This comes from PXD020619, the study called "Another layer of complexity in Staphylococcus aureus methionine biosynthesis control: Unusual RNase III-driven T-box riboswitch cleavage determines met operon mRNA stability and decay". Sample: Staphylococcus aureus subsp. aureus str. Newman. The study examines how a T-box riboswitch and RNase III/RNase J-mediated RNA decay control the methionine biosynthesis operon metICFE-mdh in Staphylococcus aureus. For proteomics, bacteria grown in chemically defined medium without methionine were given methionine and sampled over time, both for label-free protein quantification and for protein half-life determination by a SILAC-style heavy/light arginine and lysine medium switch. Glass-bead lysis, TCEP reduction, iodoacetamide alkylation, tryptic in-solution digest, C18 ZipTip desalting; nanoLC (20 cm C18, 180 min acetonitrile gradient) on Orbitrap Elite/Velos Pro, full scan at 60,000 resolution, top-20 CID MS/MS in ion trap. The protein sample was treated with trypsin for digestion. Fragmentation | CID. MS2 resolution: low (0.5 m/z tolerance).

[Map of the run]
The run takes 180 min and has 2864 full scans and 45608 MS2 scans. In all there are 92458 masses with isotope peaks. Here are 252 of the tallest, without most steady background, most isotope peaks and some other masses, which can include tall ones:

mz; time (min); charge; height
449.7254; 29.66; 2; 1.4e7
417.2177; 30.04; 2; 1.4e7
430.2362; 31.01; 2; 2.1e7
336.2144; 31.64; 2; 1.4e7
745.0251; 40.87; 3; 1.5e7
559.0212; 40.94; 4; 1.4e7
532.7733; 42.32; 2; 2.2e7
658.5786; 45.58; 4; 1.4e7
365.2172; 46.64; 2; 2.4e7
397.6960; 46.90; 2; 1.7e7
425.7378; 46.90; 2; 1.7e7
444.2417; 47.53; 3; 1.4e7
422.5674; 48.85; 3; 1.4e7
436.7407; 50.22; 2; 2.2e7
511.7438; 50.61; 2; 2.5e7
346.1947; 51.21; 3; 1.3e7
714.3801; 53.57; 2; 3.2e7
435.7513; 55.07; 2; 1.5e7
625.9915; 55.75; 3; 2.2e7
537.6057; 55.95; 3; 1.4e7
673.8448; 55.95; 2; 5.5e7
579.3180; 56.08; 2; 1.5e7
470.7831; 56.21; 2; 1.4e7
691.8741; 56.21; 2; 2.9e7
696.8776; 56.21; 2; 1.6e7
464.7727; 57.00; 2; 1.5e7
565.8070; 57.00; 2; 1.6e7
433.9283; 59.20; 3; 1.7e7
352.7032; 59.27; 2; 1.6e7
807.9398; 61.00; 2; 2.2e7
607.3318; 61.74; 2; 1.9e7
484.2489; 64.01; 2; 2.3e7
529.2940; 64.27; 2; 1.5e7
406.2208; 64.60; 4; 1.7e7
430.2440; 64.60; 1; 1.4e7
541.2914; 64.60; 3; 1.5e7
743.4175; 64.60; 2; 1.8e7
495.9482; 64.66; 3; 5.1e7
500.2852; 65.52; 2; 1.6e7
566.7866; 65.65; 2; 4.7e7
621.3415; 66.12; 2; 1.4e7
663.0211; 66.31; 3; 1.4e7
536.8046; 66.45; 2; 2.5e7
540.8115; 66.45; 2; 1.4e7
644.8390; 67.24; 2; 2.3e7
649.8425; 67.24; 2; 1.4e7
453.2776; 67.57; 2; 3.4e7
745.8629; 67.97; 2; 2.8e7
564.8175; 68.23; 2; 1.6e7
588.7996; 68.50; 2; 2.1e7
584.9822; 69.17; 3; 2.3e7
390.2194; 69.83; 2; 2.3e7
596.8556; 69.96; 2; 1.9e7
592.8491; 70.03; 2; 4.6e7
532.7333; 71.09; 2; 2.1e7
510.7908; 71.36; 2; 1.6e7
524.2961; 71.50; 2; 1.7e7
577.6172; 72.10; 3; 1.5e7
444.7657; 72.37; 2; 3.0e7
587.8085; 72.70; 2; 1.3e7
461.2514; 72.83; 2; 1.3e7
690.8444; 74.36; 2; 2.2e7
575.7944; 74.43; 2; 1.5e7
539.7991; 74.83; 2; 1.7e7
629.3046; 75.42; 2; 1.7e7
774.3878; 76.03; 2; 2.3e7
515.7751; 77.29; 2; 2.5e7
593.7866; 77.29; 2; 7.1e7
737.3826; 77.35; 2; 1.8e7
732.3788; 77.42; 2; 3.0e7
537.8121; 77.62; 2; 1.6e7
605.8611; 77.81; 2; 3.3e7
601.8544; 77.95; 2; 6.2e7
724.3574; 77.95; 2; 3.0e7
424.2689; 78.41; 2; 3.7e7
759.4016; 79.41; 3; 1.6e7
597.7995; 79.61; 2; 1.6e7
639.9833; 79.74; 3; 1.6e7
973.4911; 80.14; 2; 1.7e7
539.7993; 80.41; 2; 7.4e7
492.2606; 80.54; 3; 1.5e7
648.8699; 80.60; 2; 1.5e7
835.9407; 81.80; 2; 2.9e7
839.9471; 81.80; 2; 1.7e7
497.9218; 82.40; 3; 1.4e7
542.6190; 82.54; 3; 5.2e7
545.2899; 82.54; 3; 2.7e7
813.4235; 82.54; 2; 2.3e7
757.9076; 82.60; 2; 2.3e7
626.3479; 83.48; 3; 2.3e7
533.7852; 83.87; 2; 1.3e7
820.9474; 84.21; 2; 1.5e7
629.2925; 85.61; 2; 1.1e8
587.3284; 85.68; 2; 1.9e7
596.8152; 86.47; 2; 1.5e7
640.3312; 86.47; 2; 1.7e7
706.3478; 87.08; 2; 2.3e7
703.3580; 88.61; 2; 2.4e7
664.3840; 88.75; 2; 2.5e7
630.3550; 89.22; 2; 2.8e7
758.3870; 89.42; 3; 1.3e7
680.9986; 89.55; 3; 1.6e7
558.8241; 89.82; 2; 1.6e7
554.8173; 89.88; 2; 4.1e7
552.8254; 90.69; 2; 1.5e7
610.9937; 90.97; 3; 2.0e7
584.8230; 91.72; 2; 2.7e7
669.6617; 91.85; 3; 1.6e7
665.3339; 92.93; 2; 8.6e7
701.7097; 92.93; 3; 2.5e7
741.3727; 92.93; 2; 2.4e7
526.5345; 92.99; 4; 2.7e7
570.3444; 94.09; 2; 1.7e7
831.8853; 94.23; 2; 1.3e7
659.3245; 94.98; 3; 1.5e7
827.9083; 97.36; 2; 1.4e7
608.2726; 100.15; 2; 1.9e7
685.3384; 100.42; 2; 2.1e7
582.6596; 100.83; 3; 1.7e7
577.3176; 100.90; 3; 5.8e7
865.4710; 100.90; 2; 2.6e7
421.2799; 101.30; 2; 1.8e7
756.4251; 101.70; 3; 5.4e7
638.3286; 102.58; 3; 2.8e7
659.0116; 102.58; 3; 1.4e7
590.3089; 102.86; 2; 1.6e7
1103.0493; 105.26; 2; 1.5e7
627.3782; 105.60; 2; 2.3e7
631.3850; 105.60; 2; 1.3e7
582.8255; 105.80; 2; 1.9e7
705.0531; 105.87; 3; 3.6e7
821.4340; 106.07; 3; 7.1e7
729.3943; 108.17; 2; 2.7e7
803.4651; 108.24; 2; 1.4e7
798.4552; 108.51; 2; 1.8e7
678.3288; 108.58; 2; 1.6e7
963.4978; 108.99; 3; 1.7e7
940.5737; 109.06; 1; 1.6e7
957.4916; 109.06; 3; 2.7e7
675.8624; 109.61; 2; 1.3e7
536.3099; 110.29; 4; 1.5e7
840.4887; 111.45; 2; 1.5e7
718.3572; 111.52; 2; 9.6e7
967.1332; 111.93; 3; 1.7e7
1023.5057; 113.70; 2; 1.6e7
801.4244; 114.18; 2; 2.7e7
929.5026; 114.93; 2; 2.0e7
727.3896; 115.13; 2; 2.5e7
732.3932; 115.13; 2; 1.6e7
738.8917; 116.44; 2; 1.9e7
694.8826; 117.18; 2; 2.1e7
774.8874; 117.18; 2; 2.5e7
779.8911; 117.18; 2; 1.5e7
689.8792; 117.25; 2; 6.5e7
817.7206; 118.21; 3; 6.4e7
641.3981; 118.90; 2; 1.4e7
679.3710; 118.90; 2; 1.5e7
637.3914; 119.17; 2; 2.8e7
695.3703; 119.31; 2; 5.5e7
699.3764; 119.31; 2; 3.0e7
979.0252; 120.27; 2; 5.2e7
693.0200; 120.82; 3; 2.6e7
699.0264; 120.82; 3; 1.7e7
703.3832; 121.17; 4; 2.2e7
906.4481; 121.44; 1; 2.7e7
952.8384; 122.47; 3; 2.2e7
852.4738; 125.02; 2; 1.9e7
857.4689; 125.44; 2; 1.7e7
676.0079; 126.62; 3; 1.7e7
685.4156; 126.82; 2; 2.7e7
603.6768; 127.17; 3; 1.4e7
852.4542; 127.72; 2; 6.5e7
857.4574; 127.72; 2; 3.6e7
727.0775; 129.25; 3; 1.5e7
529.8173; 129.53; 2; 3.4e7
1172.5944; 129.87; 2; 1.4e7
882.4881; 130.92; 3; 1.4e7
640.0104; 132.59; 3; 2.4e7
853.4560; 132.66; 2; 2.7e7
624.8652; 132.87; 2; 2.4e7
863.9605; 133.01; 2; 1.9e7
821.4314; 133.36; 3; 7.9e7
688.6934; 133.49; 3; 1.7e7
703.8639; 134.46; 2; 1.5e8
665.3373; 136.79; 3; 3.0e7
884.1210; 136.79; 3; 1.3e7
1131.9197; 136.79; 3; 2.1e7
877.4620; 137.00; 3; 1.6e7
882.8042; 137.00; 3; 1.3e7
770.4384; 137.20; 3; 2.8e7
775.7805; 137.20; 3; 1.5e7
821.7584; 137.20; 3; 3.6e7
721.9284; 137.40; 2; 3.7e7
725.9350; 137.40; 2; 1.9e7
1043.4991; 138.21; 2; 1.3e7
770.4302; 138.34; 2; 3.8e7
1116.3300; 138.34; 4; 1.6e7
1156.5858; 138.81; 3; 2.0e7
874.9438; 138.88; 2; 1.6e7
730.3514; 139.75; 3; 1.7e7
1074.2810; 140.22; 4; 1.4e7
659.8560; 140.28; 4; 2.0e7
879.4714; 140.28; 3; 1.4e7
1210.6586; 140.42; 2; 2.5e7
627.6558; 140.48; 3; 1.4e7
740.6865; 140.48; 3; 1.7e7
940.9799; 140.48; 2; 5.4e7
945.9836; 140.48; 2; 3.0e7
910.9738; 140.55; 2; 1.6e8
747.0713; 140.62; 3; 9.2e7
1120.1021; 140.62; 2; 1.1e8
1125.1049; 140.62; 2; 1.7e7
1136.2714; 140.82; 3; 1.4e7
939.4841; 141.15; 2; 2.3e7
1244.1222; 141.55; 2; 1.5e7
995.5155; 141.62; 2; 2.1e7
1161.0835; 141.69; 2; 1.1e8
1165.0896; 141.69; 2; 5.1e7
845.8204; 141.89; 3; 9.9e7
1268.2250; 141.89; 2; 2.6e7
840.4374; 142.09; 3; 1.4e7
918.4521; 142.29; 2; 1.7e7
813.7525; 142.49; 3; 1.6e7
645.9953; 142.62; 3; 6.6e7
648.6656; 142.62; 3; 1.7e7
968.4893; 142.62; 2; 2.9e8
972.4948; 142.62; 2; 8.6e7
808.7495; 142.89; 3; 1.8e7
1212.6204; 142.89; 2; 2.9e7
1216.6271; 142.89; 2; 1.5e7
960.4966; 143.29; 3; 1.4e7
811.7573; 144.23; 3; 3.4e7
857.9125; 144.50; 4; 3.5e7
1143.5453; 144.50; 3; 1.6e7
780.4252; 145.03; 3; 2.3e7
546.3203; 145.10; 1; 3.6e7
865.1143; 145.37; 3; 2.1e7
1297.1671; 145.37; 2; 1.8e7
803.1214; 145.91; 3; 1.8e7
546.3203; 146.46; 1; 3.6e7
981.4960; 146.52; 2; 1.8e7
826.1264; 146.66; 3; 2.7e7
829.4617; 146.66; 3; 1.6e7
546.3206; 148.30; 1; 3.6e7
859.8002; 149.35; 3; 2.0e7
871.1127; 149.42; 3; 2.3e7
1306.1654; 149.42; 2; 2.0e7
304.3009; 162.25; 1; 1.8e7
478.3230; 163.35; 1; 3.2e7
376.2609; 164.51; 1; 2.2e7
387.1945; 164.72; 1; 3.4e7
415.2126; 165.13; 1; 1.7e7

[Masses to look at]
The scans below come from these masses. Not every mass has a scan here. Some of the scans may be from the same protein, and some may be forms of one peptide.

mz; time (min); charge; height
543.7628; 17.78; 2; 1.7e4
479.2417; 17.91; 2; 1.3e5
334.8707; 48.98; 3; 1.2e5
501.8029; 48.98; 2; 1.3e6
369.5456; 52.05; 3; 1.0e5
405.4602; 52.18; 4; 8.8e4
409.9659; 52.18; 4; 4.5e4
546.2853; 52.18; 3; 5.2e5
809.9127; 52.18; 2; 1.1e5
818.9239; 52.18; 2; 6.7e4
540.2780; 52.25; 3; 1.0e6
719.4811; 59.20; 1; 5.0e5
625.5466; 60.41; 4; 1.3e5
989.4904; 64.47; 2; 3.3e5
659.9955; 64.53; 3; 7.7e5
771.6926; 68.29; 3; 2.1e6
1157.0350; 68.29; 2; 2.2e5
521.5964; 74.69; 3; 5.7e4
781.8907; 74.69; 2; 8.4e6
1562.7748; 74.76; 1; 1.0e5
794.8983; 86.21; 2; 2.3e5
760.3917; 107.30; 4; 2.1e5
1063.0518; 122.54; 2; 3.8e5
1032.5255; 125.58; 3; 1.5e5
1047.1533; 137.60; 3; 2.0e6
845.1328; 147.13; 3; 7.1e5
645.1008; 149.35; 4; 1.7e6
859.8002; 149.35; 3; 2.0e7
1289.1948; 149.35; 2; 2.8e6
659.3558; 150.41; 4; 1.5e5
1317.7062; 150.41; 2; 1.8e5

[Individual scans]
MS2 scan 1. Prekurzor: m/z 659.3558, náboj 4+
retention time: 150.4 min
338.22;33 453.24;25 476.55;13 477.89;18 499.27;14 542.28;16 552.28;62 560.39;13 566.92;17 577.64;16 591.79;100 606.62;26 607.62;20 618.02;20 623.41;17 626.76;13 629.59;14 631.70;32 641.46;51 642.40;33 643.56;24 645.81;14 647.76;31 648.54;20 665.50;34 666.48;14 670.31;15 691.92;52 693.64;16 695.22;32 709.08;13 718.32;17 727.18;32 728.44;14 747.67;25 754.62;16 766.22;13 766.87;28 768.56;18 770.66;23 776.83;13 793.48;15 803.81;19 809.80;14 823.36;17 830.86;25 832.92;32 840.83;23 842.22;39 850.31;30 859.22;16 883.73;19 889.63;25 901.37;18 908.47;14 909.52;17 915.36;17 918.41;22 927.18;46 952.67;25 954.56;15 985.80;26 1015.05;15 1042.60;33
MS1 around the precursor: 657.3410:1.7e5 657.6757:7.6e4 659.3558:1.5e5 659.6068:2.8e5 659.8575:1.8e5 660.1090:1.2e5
Best hit: (+57.02)-KQLVDEIAEVLSNSVSTVIVDYR
Posterior probability: 0.70
Also possible: something unlisted - 0.30
Source protein: Large ribosomal subunit protein uL10 (rplJ, A6QEJ1), if the peptide is right
Ion assignments:
338.22,y2
453.24,y3
477.89,b8^2
552.28,y4
591.79,b10^2
623.41,b5-H2O
641.46,b5
665.50,y5
666.48,y5 iso1
670.31,y12^2
691.92,b12^2
727.18,y13^2
776.83,y14^2
842.22,b15^2
927.18,b17-H2O^2
952.67,y8
954.56,b8
985.80,b18^2

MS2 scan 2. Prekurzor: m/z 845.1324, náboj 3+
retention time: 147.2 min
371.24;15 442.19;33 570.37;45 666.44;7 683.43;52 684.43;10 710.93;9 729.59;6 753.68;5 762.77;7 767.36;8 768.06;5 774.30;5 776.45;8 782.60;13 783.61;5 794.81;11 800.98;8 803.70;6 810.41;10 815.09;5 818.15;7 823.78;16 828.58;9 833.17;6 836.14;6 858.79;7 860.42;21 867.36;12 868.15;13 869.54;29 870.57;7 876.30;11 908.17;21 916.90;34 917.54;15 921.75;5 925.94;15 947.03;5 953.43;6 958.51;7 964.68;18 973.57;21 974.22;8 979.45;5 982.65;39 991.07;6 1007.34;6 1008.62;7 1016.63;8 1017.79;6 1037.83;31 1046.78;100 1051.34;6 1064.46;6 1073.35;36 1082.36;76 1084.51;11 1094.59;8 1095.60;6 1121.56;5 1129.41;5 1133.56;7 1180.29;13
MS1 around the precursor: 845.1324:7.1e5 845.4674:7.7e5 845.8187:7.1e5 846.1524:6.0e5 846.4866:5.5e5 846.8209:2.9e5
Best hit: none found

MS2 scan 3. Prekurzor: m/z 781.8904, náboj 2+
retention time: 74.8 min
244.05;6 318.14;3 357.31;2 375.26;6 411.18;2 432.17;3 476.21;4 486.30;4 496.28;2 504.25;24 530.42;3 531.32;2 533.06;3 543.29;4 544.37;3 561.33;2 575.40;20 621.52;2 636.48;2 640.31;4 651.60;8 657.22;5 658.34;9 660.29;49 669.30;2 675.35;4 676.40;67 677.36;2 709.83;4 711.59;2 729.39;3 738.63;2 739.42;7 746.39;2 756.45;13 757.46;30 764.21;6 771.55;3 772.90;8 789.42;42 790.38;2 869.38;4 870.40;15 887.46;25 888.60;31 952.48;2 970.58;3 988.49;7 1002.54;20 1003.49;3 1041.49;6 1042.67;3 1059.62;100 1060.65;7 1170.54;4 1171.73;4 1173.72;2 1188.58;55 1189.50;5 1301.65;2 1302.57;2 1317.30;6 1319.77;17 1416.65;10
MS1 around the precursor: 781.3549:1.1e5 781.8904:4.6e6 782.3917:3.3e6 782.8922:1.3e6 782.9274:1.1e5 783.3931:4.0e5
Best hit: SGVMEGNVITAEEVK
Posterior probability: 0.99
Source protein: Large ribosomal subunit protein uL10 (rplJ, A6QEJ1)
Ion assignments:
244.05,b3
476.21,a5
504.25,b5 or y4
530.42,y10^2
543.29,b6-H2O
561.33,b6
575.40,y5
657.22,b7-H2O
658.34,y6-H2O or b7-NH3
660.29,y12^2
675.35,b7
676.40,y6
677.36,y6 iso1
709.83,y13^2
738.63,y14^2
746.39,a8
756.45,b8-H2O
771.55,y7-H2O
772.90,p-H2O^2
789.42,y7
790.38,y7 iso1
869.38,b9-H2O
870.40,b9-NH3
887.46,b9
888.60,y8
970.58,b10-H2O
988.49,b10
1002.54,y9
1003.49,y9 iso1
1059.62,y10
1060.65,y10 iso1
1188.58,y11 or b12
1301.65,y12-H2O
1302.57,y12-NH3
1319.77,y12
1416.65,b14

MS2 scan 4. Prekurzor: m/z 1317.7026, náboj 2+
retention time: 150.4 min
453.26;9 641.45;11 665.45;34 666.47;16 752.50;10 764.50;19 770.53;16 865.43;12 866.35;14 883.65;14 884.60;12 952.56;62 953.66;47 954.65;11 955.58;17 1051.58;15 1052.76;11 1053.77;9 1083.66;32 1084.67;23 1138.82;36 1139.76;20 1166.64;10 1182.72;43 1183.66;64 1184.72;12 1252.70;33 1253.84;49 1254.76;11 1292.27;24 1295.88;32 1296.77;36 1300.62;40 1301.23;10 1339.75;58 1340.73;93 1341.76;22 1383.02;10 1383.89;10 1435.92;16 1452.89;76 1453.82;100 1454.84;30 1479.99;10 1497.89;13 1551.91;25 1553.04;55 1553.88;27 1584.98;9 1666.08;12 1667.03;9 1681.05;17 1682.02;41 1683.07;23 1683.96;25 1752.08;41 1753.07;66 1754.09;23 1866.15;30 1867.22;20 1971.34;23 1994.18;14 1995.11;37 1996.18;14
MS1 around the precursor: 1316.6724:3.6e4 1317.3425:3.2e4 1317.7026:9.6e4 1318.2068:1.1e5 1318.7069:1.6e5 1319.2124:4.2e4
Best hit: (+57.02)-KQLVDEIAEVLSNSVSTVIVDYR
Posterior probability: 0.50
Also possible: something unlisted - 0.50
Source protein: Large ribosomal subunit protein uL10 (rplJ, A6QEJ1), if the peptide is right
Ion assignments:
453.26,y3
641.45,b5
665.45,y5
666.47,y5 iso1
752.50,b6-H2O
764.50,y6
770.53,b6
865.43,y7 or b7-H2O
883.65,b7
952.56,y8
953.66,y8 iso1
954.65,b8
1051.58,y9
1052.76,y9 iso1
1083.66,b9
1084.67,b9 iso1
1138.82,y10
1139.76,y10 iso1
1182.72,b10
1252.70,y11
1295.88,b11
1339.75,y12
1435.92,y13-NH3
1452.89,y13
1551.91,y14
1681.05,y15
1752.08,y16
1994.18,y18

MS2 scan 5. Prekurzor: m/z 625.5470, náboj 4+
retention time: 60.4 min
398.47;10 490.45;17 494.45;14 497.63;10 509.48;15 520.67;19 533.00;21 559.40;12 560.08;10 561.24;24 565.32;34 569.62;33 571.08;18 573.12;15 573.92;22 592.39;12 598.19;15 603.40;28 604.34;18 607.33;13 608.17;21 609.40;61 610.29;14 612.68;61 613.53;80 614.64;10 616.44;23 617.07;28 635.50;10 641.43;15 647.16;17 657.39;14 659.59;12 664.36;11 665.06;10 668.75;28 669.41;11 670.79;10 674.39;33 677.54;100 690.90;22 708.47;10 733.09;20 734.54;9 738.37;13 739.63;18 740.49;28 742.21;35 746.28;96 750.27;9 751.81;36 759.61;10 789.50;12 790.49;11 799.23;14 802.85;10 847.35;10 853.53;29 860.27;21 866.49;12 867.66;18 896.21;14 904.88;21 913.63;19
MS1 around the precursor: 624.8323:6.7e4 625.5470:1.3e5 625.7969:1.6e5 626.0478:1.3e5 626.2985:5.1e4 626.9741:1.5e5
Best hit: FVNEALDNNEQSVEDYKN(+0.98)GKGK
Posterior probability: 0.75
Also possible: something unlisted - 0.25
Source protein: Aspartyl/glutamyl-tRNA(Asn/Gln) amidotransferase subunit B (gatB, A6QIC7), if the peptide is right
Ion assignments:
561.24,b5
609.40,y16^3
613.53,y11^2
674.39,b6
677.54,y12^2
742.21,y13^2
751.81,y20^3
789.50,b7
913.63,y16^2

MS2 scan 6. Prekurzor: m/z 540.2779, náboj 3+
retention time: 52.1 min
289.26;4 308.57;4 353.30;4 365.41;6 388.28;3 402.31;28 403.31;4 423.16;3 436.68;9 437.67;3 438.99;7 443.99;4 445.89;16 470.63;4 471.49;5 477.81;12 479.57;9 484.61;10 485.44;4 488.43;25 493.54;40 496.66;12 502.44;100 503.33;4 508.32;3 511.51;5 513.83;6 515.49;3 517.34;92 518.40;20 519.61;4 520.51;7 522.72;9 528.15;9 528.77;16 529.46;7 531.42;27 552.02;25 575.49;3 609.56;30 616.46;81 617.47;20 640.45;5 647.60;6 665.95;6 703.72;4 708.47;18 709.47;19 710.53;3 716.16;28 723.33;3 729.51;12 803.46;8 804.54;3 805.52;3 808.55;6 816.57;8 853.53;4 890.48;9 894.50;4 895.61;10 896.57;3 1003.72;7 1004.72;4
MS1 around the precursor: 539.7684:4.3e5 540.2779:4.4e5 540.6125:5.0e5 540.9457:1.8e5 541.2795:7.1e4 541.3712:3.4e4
Best hit: STHKGEYSLVDLNR
Posterior probability: 0.99
Source protein: Aspartyl/glutamyl-tRNA(Asn/Gln) amidotransferase subunit B (gatB, A6QIC7)
Ion assignments:
289.26,y2
402.31,y3
403.31,y3 iso1
436.68,b8-H2O^2
445.89,b8^2
477.81,y12^3
493.54,b9-H2O^2
502.44,b9^2
517.34,y4
518.40,y4 iso1
552.02,b10^2
609.56,b11^2
616.46,y5
617.47,y5 iso1
640.45,b6
647.60,y11^2
665.95,b12^2
716.16,y12^2
729.51,y6
803.46,b7
804.54,b7 iso1
816.57,y7
890.48,b8

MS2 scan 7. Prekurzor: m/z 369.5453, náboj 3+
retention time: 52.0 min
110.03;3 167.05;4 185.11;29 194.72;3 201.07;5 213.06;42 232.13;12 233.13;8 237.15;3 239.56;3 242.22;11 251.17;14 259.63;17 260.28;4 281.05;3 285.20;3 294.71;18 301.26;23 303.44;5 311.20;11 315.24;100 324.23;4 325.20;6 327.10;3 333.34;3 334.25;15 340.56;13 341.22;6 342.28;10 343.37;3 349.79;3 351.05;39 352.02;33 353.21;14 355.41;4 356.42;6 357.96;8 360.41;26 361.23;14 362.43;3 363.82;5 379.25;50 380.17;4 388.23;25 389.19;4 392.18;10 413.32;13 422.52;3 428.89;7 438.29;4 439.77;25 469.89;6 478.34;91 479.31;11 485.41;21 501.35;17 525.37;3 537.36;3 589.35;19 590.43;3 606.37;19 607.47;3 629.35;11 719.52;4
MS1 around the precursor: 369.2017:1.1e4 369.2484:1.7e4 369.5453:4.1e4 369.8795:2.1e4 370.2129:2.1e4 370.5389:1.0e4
Best hit: HIHLQVFGR
Posterior probability: 0.99
Source protein: Acylphosphatase (acyP, A6QGV5)
Ion assignments:
232.13,y2
242.22,b4-H2O^2
251.17,b2 or b4^2
315.24,b5^2
360.41,y6^2
379.25,y3
380.17,y3 iso1
388.23,b3
389.19,b3 iso1
428.89,y7^2
438.29,b7^2
478.34,y4
479.31,y4 iso1
485.41,y8^2
501.35,b4
589.35,y5-NH3
590.43,y5-NH3 iso1
606.37,y5
607.47,y5 iso1
629.35,b5
719.52,y6

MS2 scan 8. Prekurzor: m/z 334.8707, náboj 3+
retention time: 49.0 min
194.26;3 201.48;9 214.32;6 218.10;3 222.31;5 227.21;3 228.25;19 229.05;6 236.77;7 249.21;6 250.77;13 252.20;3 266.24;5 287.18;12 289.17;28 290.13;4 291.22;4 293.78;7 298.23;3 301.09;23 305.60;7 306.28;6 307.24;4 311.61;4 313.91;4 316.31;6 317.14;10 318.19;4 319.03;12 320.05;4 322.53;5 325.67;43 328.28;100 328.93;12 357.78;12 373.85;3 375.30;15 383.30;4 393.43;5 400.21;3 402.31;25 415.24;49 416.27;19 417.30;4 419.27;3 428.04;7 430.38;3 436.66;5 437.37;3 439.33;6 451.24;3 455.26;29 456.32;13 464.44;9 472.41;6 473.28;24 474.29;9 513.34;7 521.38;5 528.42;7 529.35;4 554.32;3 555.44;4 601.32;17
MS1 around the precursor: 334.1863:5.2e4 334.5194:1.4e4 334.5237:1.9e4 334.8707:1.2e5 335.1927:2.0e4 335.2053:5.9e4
Best hit: KVFPELAAK
Posterior probability: 0.99
Source protein: Aspartyl/glutamyl-tRNA(Asn/Gln) amidotransferase subunit B (gatB, A6QIC7)
Ion assignments:
218.10,y2
228.25,b2
289.17,y3
301.09,b5^2
328.93,p-H2O^3
357.78,b6^2
375.30,b3
402.31,y4
472.41,b4
601.32,b5

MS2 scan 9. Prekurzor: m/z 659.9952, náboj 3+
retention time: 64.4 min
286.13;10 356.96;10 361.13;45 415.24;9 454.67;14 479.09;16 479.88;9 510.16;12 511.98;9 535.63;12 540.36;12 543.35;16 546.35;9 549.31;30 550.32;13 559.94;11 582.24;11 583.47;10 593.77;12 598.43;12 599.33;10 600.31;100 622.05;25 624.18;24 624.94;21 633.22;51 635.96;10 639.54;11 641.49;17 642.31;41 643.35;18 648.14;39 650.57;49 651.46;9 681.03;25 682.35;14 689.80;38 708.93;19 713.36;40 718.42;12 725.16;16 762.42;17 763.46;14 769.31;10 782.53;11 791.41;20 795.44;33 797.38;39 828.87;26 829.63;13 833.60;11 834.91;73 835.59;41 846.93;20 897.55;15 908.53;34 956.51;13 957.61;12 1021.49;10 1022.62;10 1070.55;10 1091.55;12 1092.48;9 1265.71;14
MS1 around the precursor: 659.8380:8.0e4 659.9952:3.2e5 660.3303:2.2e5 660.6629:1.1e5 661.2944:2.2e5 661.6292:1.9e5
Best hit: R(+10.01)QEEELLNGGEIGQETR(+10.01)
Posterior probability: 0.99
Source protein: Aspartyl/glutamyl-tRNA(Asn/Gln) amidotransferase subunit B (gatB, A6QIC7)
Ion assignments:
286.13,y2
415.24,y3
454.67,b7^2
479.09,y9^2
511.98,b8^2
535.63,y10^2
540.36,b9^2
543.35,y4
559.94,b10-H2O^2
582.24,y5-H2O
600.31,y5
633.22,b11^2
681.03,b12-H2O^2
682.35,b5
689.80,b12^2
713.36,y6
718.42,b13^2
782.53,b14^2
795.44,b6
846.93,b15^2
897.55,b16^2 or y16-H2O^2
908.53,b7
956.51,y9
1022.62,b8
1070.55,y10
1265.71,b11

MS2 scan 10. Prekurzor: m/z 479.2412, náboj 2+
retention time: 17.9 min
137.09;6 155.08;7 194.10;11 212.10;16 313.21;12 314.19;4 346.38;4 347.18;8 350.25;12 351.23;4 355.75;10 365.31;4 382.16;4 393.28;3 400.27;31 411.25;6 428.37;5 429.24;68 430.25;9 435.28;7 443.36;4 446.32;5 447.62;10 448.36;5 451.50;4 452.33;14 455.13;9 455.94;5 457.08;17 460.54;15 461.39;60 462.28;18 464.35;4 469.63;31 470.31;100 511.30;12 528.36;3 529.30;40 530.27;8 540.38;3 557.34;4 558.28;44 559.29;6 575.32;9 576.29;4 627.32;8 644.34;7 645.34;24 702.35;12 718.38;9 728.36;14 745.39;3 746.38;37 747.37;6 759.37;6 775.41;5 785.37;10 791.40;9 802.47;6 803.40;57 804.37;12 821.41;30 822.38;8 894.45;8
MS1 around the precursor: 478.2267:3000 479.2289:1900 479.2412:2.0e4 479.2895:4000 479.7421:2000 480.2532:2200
Best hit: R(+10.01)FDESTGK(+8.01)
Posterior probability: 0.99
Source protein: Aspartyl/glutamyl-tRNA(Asn/Gln) amidotransferase subunit B (gatB, A6QIC7)
Ion assignments:
137.09,y1-H2O
155.08,y1
194.10,y2-H2O
212.10,y2
313.21,y3
382.16,y4-H2O
400.27,y4
411.25,b3-H2O
429.24,b3
430.25,b3 iso1
470.31,p-H2O^2
511.30,y5-H2O
529.30,y5
530.27,y5 iso1
540.38,b4-H2O
558.28,b4
559.29,b4 iso1
627.32,b5-H2O or y6-NH3
644.34,y6
645.34,b5
718.38,a6
728.36,b6-H2O
746.38,b6
747.37,b6 iso1
775.41,a7
785.37,b7-H2O
791.40,y7
803.40,b7
804.37,b7 iso1

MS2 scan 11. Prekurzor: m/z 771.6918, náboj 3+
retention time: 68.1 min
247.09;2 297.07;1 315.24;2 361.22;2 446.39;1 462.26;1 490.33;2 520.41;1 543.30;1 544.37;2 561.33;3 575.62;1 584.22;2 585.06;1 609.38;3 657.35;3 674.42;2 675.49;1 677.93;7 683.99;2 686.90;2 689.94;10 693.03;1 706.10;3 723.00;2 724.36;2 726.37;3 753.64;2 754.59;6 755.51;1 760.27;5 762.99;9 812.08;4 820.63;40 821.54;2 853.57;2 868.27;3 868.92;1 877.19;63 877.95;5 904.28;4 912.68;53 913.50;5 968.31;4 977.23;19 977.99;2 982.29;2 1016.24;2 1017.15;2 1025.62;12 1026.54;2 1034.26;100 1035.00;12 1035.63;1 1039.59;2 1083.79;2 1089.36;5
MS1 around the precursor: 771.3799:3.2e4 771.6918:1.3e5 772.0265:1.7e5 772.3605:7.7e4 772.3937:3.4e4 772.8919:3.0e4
Best hit: FVNEALDNNEQSVEDYKNGK
Posterior probability: 0.99
Source protein: Aspartyl/glutamyl-tRNA(Asn/Gln) amidotransferase subunit B (gatB, A6QIC7)
Ion assignments:
361.22,b3
490.33,b4
561.33,b5
609.38,y5
657.35,b6-NH3
689.94,y18^3
762.99,y13^2
820.63,y14^2
877.19,y15^2
912.68,y16^2
977.23,y17^2
1034.26,y18^2

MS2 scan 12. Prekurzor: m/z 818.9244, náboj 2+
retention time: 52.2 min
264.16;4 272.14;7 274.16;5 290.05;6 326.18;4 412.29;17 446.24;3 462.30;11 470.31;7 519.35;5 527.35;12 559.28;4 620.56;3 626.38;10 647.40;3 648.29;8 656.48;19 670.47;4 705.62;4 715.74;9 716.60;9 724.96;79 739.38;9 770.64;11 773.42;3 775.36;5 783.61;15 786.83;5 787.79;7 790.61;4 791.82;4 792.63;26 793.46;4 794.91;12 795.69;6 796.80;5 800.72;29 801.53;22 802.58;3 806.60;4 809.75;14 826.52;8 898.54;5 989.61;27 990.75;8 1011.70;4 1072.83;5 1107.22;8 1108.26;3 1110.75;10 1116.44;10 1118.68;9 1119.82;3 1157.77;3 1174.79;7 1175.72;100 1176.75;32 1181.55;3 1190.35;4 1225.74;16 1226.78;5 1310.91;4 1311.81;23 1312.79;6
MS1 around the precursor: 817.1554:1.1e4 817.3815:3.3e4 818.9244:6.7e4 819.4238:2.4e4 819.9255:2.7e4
Best hit: STHK(+8.01)GEYSLVDLNR(+10.01)
Posterior probability: 0.99
Source protein: Aspartyl/glutamyl-tRNA(Asn/Gln) amidotransferase subunit B (gatB, A6QIC7)
Ion assignments:
326.18,b3
412.29,y3
462.30,b4
519.35,b5
527.35,y4
626.38,y5
648.29,b6
656.48,y11^2
724.96,y12^2
739.38,y6
826.52,y7
898.54,b8
989.61,y8
990.75,y8 iso1
1011.70,b9
1110.75,b10
1118.68,y9
1119.82,y9 iso1
1157.77,y10-H2O
1175.72,y10
1176.75,y10 iso1
1225.74,b11
1226.78,b11 iso1
1311.81,y11
1312.79,y11 iso1

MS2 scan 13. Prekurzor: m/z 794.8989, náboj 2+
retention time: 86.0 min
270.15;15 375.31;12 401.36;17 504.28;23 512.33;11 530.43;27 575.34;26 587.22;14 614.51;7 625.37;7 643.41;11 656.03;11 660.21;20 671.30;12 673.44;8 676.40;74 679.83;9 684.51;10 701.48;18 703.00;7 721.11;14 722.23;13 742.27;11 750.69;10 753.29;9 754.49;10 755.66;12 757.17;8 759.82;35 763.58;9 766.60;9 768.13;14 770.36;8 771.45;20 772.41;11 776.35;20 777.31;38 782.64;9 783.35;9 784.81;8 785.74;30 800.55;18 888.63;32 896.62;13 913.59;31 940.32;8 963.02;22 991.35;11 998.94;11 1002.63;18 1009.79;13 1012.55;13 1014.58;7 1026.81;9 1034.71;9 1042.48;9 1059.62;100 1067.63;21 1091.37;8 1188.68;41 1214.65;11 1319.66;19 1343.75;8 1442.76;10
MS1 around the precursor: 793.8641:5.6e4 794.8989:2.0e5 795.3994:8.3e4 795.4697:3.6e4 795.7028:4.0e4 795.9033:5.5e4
Relative to scan 3, the neutral mass is about 26.02 Da heavier. Recurring here: that scan's y5, y6, y8, y9, y10 and y12. Shifted by that mass: scan 3's b3 to 270.15, b6 to 587.22, b7 to 701.48, b9 to 913.59, b10 to 1014.58.
Best hit: (+26.02)-SGVMEGNVITAEEVK
Posterior probability: 0.85
Also possible: something unlisted - 0.15
Source protein: Large ribosomal subunit protein uL10 (rplJ, A6QEJ1)
Ion assignments:
270.15,b3
375.31,y3
401.36,b4
504.28,y4
512.33,b5-H2O
530.43,b5 or y10^2
575.34,y5
587.22,b6
676.40,y6
701.48,b7
771.45,y7-H2O
772.41,y7-H2O iso1
783.35,b8-NH3
785.74,p-H2O^2
800.55,b8
888.63,y8
896.62,b9-NH3
913.59,b9
1002.63,y9
1014.58,b10
1059.62,y10
1067.63,b11-H2O
1188.68,y11
1214.65,b12
1319.66,y12
1343.75,b13
1442.76,b14

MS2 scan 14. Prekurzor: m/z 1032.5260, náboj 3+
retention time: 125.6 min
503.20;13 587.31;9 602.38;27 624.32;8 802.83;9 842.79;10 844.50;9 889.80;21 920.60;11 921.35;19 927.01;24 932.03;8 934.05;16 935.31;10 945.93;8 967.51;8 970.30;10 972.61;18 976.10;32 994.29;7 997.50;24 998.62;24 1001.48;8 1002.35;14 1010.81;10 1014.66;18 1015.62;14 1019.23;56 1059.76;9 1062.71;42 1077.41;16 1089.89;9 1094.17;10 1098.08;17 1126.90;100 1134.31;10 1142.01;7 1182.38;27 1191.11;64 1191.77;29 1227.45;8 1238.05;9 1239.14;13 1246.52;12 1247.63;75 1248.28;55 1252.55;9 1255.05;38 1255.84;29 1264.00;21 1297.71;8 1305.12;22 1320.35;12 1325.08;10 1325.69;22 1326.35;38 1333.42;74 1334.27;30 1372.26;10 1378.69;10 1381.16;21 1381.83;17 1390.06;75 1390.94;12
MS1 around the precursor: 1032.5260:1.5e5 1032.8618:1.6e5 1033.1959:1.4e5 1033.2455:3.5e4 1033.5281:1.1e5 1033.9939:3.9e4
Best hit: (+57.02)-FIQGVIEGASPASNVTSHQLEELELNQK
Posterior probability: 0.70
Also possible: something unlisted - 0.30
Source protein: Acylphosphatase (acyP, A6QGV5), if the peptide is right
Ion assignments:
503.20,b4
602.38,b5
844.50,b7
927.01,b18^2 or y26^3
935.31,y16^2
972.61,b9
1002.35,y8
1019.23,y18^2
1062.71,y19^2
1098.08,y20^2
1126.90,y21^2
1191.11,y22^2
1227.45,b12
1247.63,y23^2
1325.69,y25^2
1390.06,y26^2

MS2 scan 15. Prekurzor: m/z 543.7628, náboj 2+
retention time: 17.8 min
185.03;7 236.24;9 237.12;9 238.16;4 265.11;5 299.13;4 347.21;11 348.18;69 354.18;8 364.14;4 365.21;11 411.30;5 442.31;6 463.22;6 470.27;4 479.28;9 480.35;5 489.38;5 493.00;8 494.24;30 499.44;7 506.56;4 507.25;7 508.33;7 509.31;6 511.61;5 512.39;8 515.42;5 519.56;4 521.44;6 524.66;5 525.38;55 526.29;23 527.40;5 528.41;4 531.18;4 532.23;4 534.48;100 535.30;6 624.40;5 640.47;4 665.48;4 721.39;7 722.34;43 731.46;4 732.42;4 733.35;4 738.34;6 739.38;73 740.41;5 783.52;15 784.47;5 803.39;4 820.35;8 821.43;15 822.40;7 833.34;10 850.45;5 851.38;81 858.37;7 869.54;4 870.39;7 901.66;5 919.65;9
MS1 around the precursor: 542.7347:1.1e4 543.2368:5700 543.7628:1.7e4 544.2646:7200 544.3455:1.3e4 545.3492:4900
Best hit: VK(+8.01)EGSDDYR(+10.01)
Posterior probability: 0.99
Source protein: Aspartyl/glutamyl-tRNA(Asn/Gln) amidotransferase subunit B (gatB, A6QIC7)
Ion assignments:
236.24,b2
347.21,b3-H2O
348.18,y2
365.21,b3
463.22,y3
494.24,y8^2
534.48,p-H2O^2
624.40,b6
721.39,b7-H2O
722.34,y6
739.38,b7
740.41,b7 iso1
833.34,y7-H2O
851.38,y7

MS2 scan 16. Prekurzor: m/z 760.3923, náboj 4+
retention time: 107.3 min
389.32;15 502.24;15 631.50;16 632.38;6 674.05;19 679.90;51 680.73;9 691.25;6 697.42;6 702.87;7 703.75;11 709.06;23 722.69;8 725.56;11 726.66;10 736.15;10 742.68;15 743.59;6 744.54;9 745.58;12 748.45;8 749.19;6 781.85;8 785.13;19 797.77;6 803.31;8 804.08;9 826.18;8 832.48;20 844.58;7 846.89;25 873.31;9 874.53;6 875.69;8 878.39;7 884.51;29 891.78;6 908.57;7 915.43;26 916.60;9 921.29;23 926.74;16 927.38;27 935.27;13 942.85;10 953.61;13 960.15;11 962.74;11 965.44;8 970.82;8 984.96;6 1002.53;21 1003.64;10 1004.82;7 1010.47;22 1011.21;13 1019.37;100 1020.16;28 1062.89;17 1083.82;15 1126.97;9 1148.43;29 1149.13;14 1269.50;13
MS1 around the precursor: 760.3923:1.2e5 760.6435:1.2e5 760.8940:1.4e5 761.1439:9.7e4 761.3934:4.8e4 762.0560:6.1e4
Best hit: FIQGVIEGASPASNVTSHQLEELELNQK
Posterior probability: 0.99
Source protein: Acylphosphatase (acyP, A6QGV5)
Ion assignments:
389.32,y3 or b3
502.24,y4
631.50,y5
632.38,y5 iso1
679.90,y18^3
709.06,y19^3
736.15,b15^2
744.54,y6
785.13,y13^2
844.58,b8
873.31,y7
891.78,y15^2
915.43,b9
916.60,b9 iso1
935.27,y16^2
953.61,b19-H2O^2
962.74,b19^2
970.82,y17^2
1002.53,y8 or b10
1019.37,y18^2 or b20^2
1062.89,y19^2
1083.82,b21^2
1126.97,y21^2
1148.43,b22^2
1269.50,b24^2

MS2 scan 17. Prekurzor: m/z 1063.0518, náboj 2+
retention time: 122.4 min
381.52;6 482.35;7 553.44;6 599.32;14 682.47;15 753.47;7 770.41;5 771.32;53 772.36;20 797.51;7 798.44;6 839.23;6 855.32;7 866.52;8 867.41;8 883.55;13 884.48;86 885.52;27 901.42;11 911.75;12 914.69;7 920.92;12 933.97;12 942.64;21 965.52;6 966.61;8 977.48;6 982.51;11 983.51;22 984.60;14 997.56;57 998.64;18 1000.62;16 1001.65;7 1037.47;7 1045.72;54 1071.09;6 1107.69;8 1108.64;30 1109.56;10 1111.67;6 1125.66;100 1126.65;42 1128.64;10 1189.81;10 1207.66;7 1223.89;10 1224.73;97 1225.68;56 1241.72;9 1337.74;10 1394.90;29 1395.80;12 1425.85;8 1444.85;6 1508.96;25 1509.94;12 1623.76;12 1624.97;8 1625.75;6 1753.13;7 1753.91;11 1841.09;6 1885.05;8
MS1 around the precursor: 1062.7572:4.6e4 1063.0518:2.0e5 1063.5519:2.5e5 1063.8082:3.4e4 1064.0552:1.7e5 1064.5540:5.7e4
Best hit: QIMEDNGLVQISDEATLLK(+8.01)
Posterior probability: 0.99
Source protein: Aspartyl/glutamyl-tRNA(Asn/Gln) amidotransferase subunit B (gatB, A6QIC7)
Ion assignments:
381.52,y3
482.35,y4
553.44,y5
599.32,b5-H2O
682.47,y6
770.41,b7-H2O
771.32,b7-NH3
772.36,b7-NH3 iso1
797.51,y7
866.52,y8-H2O
867.41,y8-NH3
883.55,b8-H2O
884.48,y8
885.52,y8 iso1
901.42,b8
942.64,y17^2
982.51,b9-H2O
983.51,b9-NH3
984.60,b9-NH3 iso1
997.56,y9
998.64,y9 iso1
1000.62,b9
1001.65,b9 iso1
1107.69,y10-H2O
1108.64,y10-NH3
1109.56,y10-NH3 iso1
1111.67,b10-NH3
1125.66,y10
1126.65,y10 iso1
1128.64,b10
1207.66,y11-NH3
1224.73,y11
1225.68,y11 iso1
1241.72,b11
1337.74,y12
1394.90,y13
1395.80,y13 iso1
1508.96,y14
1509.94,y14 iso1
1623.76,y15
1753.13,y16

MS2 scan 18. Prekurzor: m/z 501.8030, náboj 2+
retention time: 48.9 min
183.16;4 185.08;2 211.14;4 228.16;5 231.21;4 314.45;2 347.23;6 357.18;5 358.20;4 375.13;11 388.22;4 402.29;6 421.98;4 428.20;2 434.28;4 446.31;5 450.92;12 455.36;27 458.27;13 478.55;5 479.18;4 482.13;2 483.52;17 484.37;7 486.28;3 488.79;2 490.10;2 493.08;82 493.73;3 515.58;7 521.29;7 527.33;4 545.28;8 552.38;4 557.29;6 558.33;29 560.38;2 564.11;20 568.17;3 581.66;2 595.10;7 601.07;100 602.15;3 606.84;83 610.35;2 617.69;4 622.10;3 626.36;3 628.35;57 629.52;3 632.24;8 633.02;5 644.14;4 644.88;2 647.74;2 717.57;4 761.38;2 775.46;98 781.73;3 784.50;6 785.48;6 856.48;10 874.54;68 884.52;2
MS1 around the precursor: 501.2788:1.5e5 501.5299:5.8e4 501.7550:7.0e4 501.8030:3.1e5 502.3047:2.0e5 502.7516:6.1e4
The same neutral mass as scan 8, at another charge and at about the same time. The peaks in common include that scan's b2, b3 and y4.
Best hit: KVFPELAAK
Posterior probability: 0.99
Source protein: Aspartyl/glutamyl-tRNA(Asn/Gln) amidotransferase subunit B (gatB, A6QIC7)
Ion assignments:
211.14,b2-NH3
228.16,b2
347.23,a3
357.18,b3-H2O
375.13,b3
402.29,y4
455.36,b4-NH3
493.08,p-H2O^2
610.35,y6-H2O
628.35,y6
629.52,y6 iso1
775.46,y7
785.48,b7
856.48,b8
874.54,y8

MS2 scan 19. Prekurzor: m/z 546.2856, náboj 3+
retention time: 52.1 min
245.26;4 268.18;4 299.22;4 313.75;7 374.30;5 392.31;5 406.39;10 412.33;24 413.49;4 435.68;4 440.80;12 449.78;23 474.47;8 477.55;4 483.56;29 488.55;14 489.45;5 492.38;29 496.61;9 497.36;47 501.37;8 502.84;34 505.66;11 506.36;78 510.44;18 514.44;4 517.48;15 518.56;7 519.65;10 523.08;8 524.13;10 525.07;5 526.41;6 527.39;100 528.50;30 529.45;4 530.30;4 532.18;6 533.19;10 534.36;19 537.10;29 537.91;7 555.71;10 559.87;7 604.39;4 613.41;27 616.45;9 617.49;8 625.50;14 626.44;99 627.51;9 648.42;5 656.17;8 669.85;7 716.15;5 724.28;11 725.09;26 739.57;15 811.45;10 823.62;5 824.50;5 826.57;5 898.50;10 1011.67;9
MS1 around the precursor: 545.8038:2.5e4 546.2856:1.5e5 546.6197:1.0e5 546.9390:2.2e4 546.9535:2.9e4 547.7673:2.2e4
The same neutral mass as scan 12, in a different charge state and at about the same time. The peaks in common include that scan's b8, b9, y3, y4, y5, y6, y7 and y12^2.
Best hit: STHK(+8.01)GEYSLVDLNR(+10.01)
Posterior probability: 0.99
Source protein: Aspartyl/glutamyl-tRNA(Asn/Gln) amidotransferase subunit B (gatB, A6QIC7)
Ion assignments:
299.22,y2
313.75,y5^2
406.39,b7^2
412.33,y3
413.49,y3 iso1
440.80,b8-H2O^2
449.78,b8^2
497.36,b9-H2O^2
501.37,b5-H2O
506.36,b9^2
517.48,y13^3
527.39,y4
528.50,y4 iso1
559.87,y9^2
604.39,b11-H2O^2
613.41,b11^2
626.44,y5
627.51,y5 iso1
648.42,b6
669.85,b12^2
725.09,y12^2
739.57,y6
811.45,b7
826.57,y7
898.50,b8
1011.67,b9

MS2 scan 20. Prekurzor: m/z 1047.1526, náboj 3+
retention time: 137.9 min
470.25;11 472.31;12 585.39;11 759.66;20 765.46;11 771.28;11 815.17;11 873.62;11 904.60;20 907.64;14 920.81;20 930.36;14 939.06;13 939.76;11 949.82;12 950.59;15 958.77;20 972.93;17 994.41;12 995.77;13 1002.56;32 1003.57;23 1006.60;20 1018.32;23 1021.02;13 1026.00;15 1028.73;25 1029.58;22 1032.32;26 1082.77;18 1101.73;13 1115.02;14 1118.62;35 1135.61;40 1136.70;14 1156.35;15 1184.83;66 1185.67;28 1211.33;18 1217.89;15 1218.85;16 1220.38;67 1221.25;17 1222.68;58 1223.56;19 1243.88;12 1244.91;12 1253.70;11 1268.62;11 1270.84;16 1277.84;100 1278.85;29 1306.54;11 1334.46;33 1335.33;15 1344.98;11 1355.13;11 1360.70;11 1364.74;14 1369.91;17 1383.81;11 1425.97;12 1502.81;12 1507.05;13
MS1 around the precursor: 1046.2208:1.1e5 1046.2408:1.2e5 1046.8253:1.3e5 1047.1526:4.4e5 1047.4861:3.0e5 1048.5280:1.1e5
Best hit: unknown

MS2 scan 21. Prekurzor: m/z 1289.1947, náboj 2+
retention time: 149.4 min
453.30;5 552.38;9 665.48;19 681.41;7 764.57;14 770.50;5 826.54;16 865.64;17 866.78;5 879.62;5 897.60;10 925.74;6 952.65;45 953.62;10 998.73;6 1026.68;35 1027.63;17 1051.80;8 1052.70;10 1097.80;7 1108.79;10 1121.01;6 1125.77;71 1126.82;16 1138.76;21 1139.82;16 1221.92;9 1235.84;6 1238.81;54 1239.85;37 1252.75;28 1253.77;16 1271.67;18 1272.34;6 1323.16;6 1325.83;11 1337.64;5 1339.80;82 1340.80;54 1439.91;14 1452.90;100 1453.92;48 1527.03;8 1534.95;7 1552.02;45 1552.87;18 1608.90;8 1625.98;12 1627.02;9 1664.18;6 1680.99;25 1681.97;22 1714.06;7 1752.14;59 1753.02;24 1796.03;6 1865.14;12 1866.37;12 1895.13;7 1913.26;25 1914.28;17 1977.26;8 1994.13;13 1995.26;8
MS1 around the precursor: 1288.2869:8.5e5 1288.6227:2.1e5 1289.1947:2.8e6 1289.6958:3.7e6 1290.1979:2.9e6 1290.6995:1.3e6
Best hit: KQLVDEIAEVLSNSVSTVIVDYR
Posterior probability: 0.99
Source protein: Large ribosomal subunit protein uL10 (rplJ, A6QEJ1)
Ion assignments:
453.30,y3
552.38,y4
665.48,y5
764.57,y6
826.54,b7
865.64,y7
866.78,y7 iso1
879.62,b8-H2O
897.60,b8
952.65,y8
953.62,y8 iso1
998.73,a9
1026.68,b9
1027.63,b9 iso1
1051.80,y9
1097.80,a10
1108.79,b10-NH3
1125.77,b10
1126.82,b10 iso1
1138.76,y10
1139.82,y10 iso1
1235.84,y11-NH3
1238.81,b11
1239.85,b11 iso1
1252.75,y11
1253.77,y11 iso1
1325.83,b12
1339.80,y12
1340.80,y12 iso1
1439.91,b13
1452.90,y13
1453.92,y13 iso1
1527.03,b14
1534.95,y14-NH3
1552.02,y14
1552.87,y14 iso1
1608.90,b15-NH3
1625.98,b15
1627.02,b15 iso1
1680.99,y15
1681.97,y15 iso1
1752.14,y16
1753.02,y16 iso1
1796.03,b17-H2O
1865.14,y17
1895.13,b18-H2O
1913.26,b18
1914.28,b18 iso1
1994.13,y18
1995.26,y18 iso1

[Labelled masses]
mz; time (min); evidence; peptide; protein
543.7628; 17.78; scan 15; VK(+8.01)EGSDDYR(+10.01); gatB
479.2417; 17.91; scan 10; R(+10.01)FDESTGK(+8.01); gatB
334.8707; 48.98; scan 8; KVFPELAAK; gatB
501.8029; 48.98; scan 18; KVFPELAAK; gatB
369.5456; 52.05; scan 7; HIHLQVFGR; acyP
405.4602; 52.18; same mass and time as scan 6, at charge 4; STHKGEYSLVDLNR; gatB
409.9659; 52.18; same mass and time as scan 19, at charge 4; STHK(+8.01)GEYSLVDLNR(+10.01); gatB
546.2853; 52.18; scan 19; STHK(+8.01)GEYSLVDLNR(+10.01); gatB
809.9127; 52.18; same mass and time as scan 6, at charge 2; STHKGEYSLVDLNR; gatB
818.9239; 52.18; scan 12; STHK(+8.01)GEYSLVDLNR(+10.01); gatB
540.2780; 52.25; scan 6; STHKGEYSLVDLNR; gatB
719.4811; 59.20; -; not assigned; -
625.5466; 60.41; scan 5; FVNEALDNNEQSVEDYKN(+0.98)GKGK (uncertain); gatB, if the peptide is right
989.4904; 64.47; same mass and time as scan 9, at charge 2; R(+10.01)QEEELLNGGEIGQETR(+10.01); gatB
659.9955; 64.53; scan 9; R(+10.01)QEEELLNGGEIGQETR(+10.01); gatB
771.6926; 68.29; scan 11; FVNEALDNNEQSVEDYKNGK; gatB
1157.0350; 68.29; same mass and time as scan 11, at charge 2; FVNEALDNNEQSVEDYKNGK; gatB
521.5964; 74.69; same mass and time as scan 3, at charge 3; SGVMEGNVITAEEVK; rplJ
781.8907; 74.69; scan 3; SGVMEGNVITAEEVK; rplJ
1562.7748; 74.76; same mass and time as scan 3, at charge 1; SGVMEGNVITAEEVK; rplJ
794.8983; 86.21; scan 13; (+26.02)-SGVMEGNVITAEEVK; rplJ
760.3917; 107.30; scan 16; FIQGVIEGASPASNVTSHQLEELELNQK; acyP
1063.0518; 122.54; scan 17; QIMEDNGLVQISDEATLLK(+8.01); gatB
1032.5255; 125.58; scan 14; (+57.02)-FIQGVIEGASPASNVTSHQLEELELNQK (uncertain); acyP, if the peptide is right
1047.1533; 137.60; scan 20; not assigned; -
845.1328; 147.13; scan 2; not assigned; -
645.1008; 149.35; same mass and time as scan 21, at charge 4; KQLVDEIAEVLSNSVSTVIVDYR; rplJ
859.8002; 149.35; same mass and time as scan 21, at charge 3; KQLVDEIAEVLSNSVSTVIVDYR; rplJ
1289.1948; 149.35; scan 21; KQLVDEIAEVLSNSVSTVIVDYR; rplJ
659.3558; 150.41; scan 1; (+57.02)-KQLVDEIAEVLSNSVSTVIVDYR (uncertain); rplJ, if the peptide is right
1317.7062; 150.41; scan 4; (+57.02)-KQLVDEIAEVLSNSVSTVIVDYR (uncertain); rplJ, if the peptide is right

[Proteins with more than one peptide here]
- Scans 3, 13 and 21: 2 peptides of Large ribosomal subunit protein uL10 (rplJ, A6QEJ1). These scans cover residues 9-31 and 110-124 of its 166 residues. Scans 1 and 4 may belong here too.
- Scans 6, 8, 9, 10, 11, 12, 15, 17, 18 and 19: 7 peptides of Aspartyl/glutamyl-tRNA(Asn/Gln) amidotransferase subunit B (gatB, A6QIC7). These scans cover residues 130-143, 230-254, 260-268, 388-396 and 402-440 of its 475 residues. Scan 5 may belong here too.
- Scans 7 and 16: 2 peptides of Acylphosphatase (acyP, A6QGV5). These scans cover residues 3-11 and 55-82 of its 89 residues. Scan 14 may belong here too.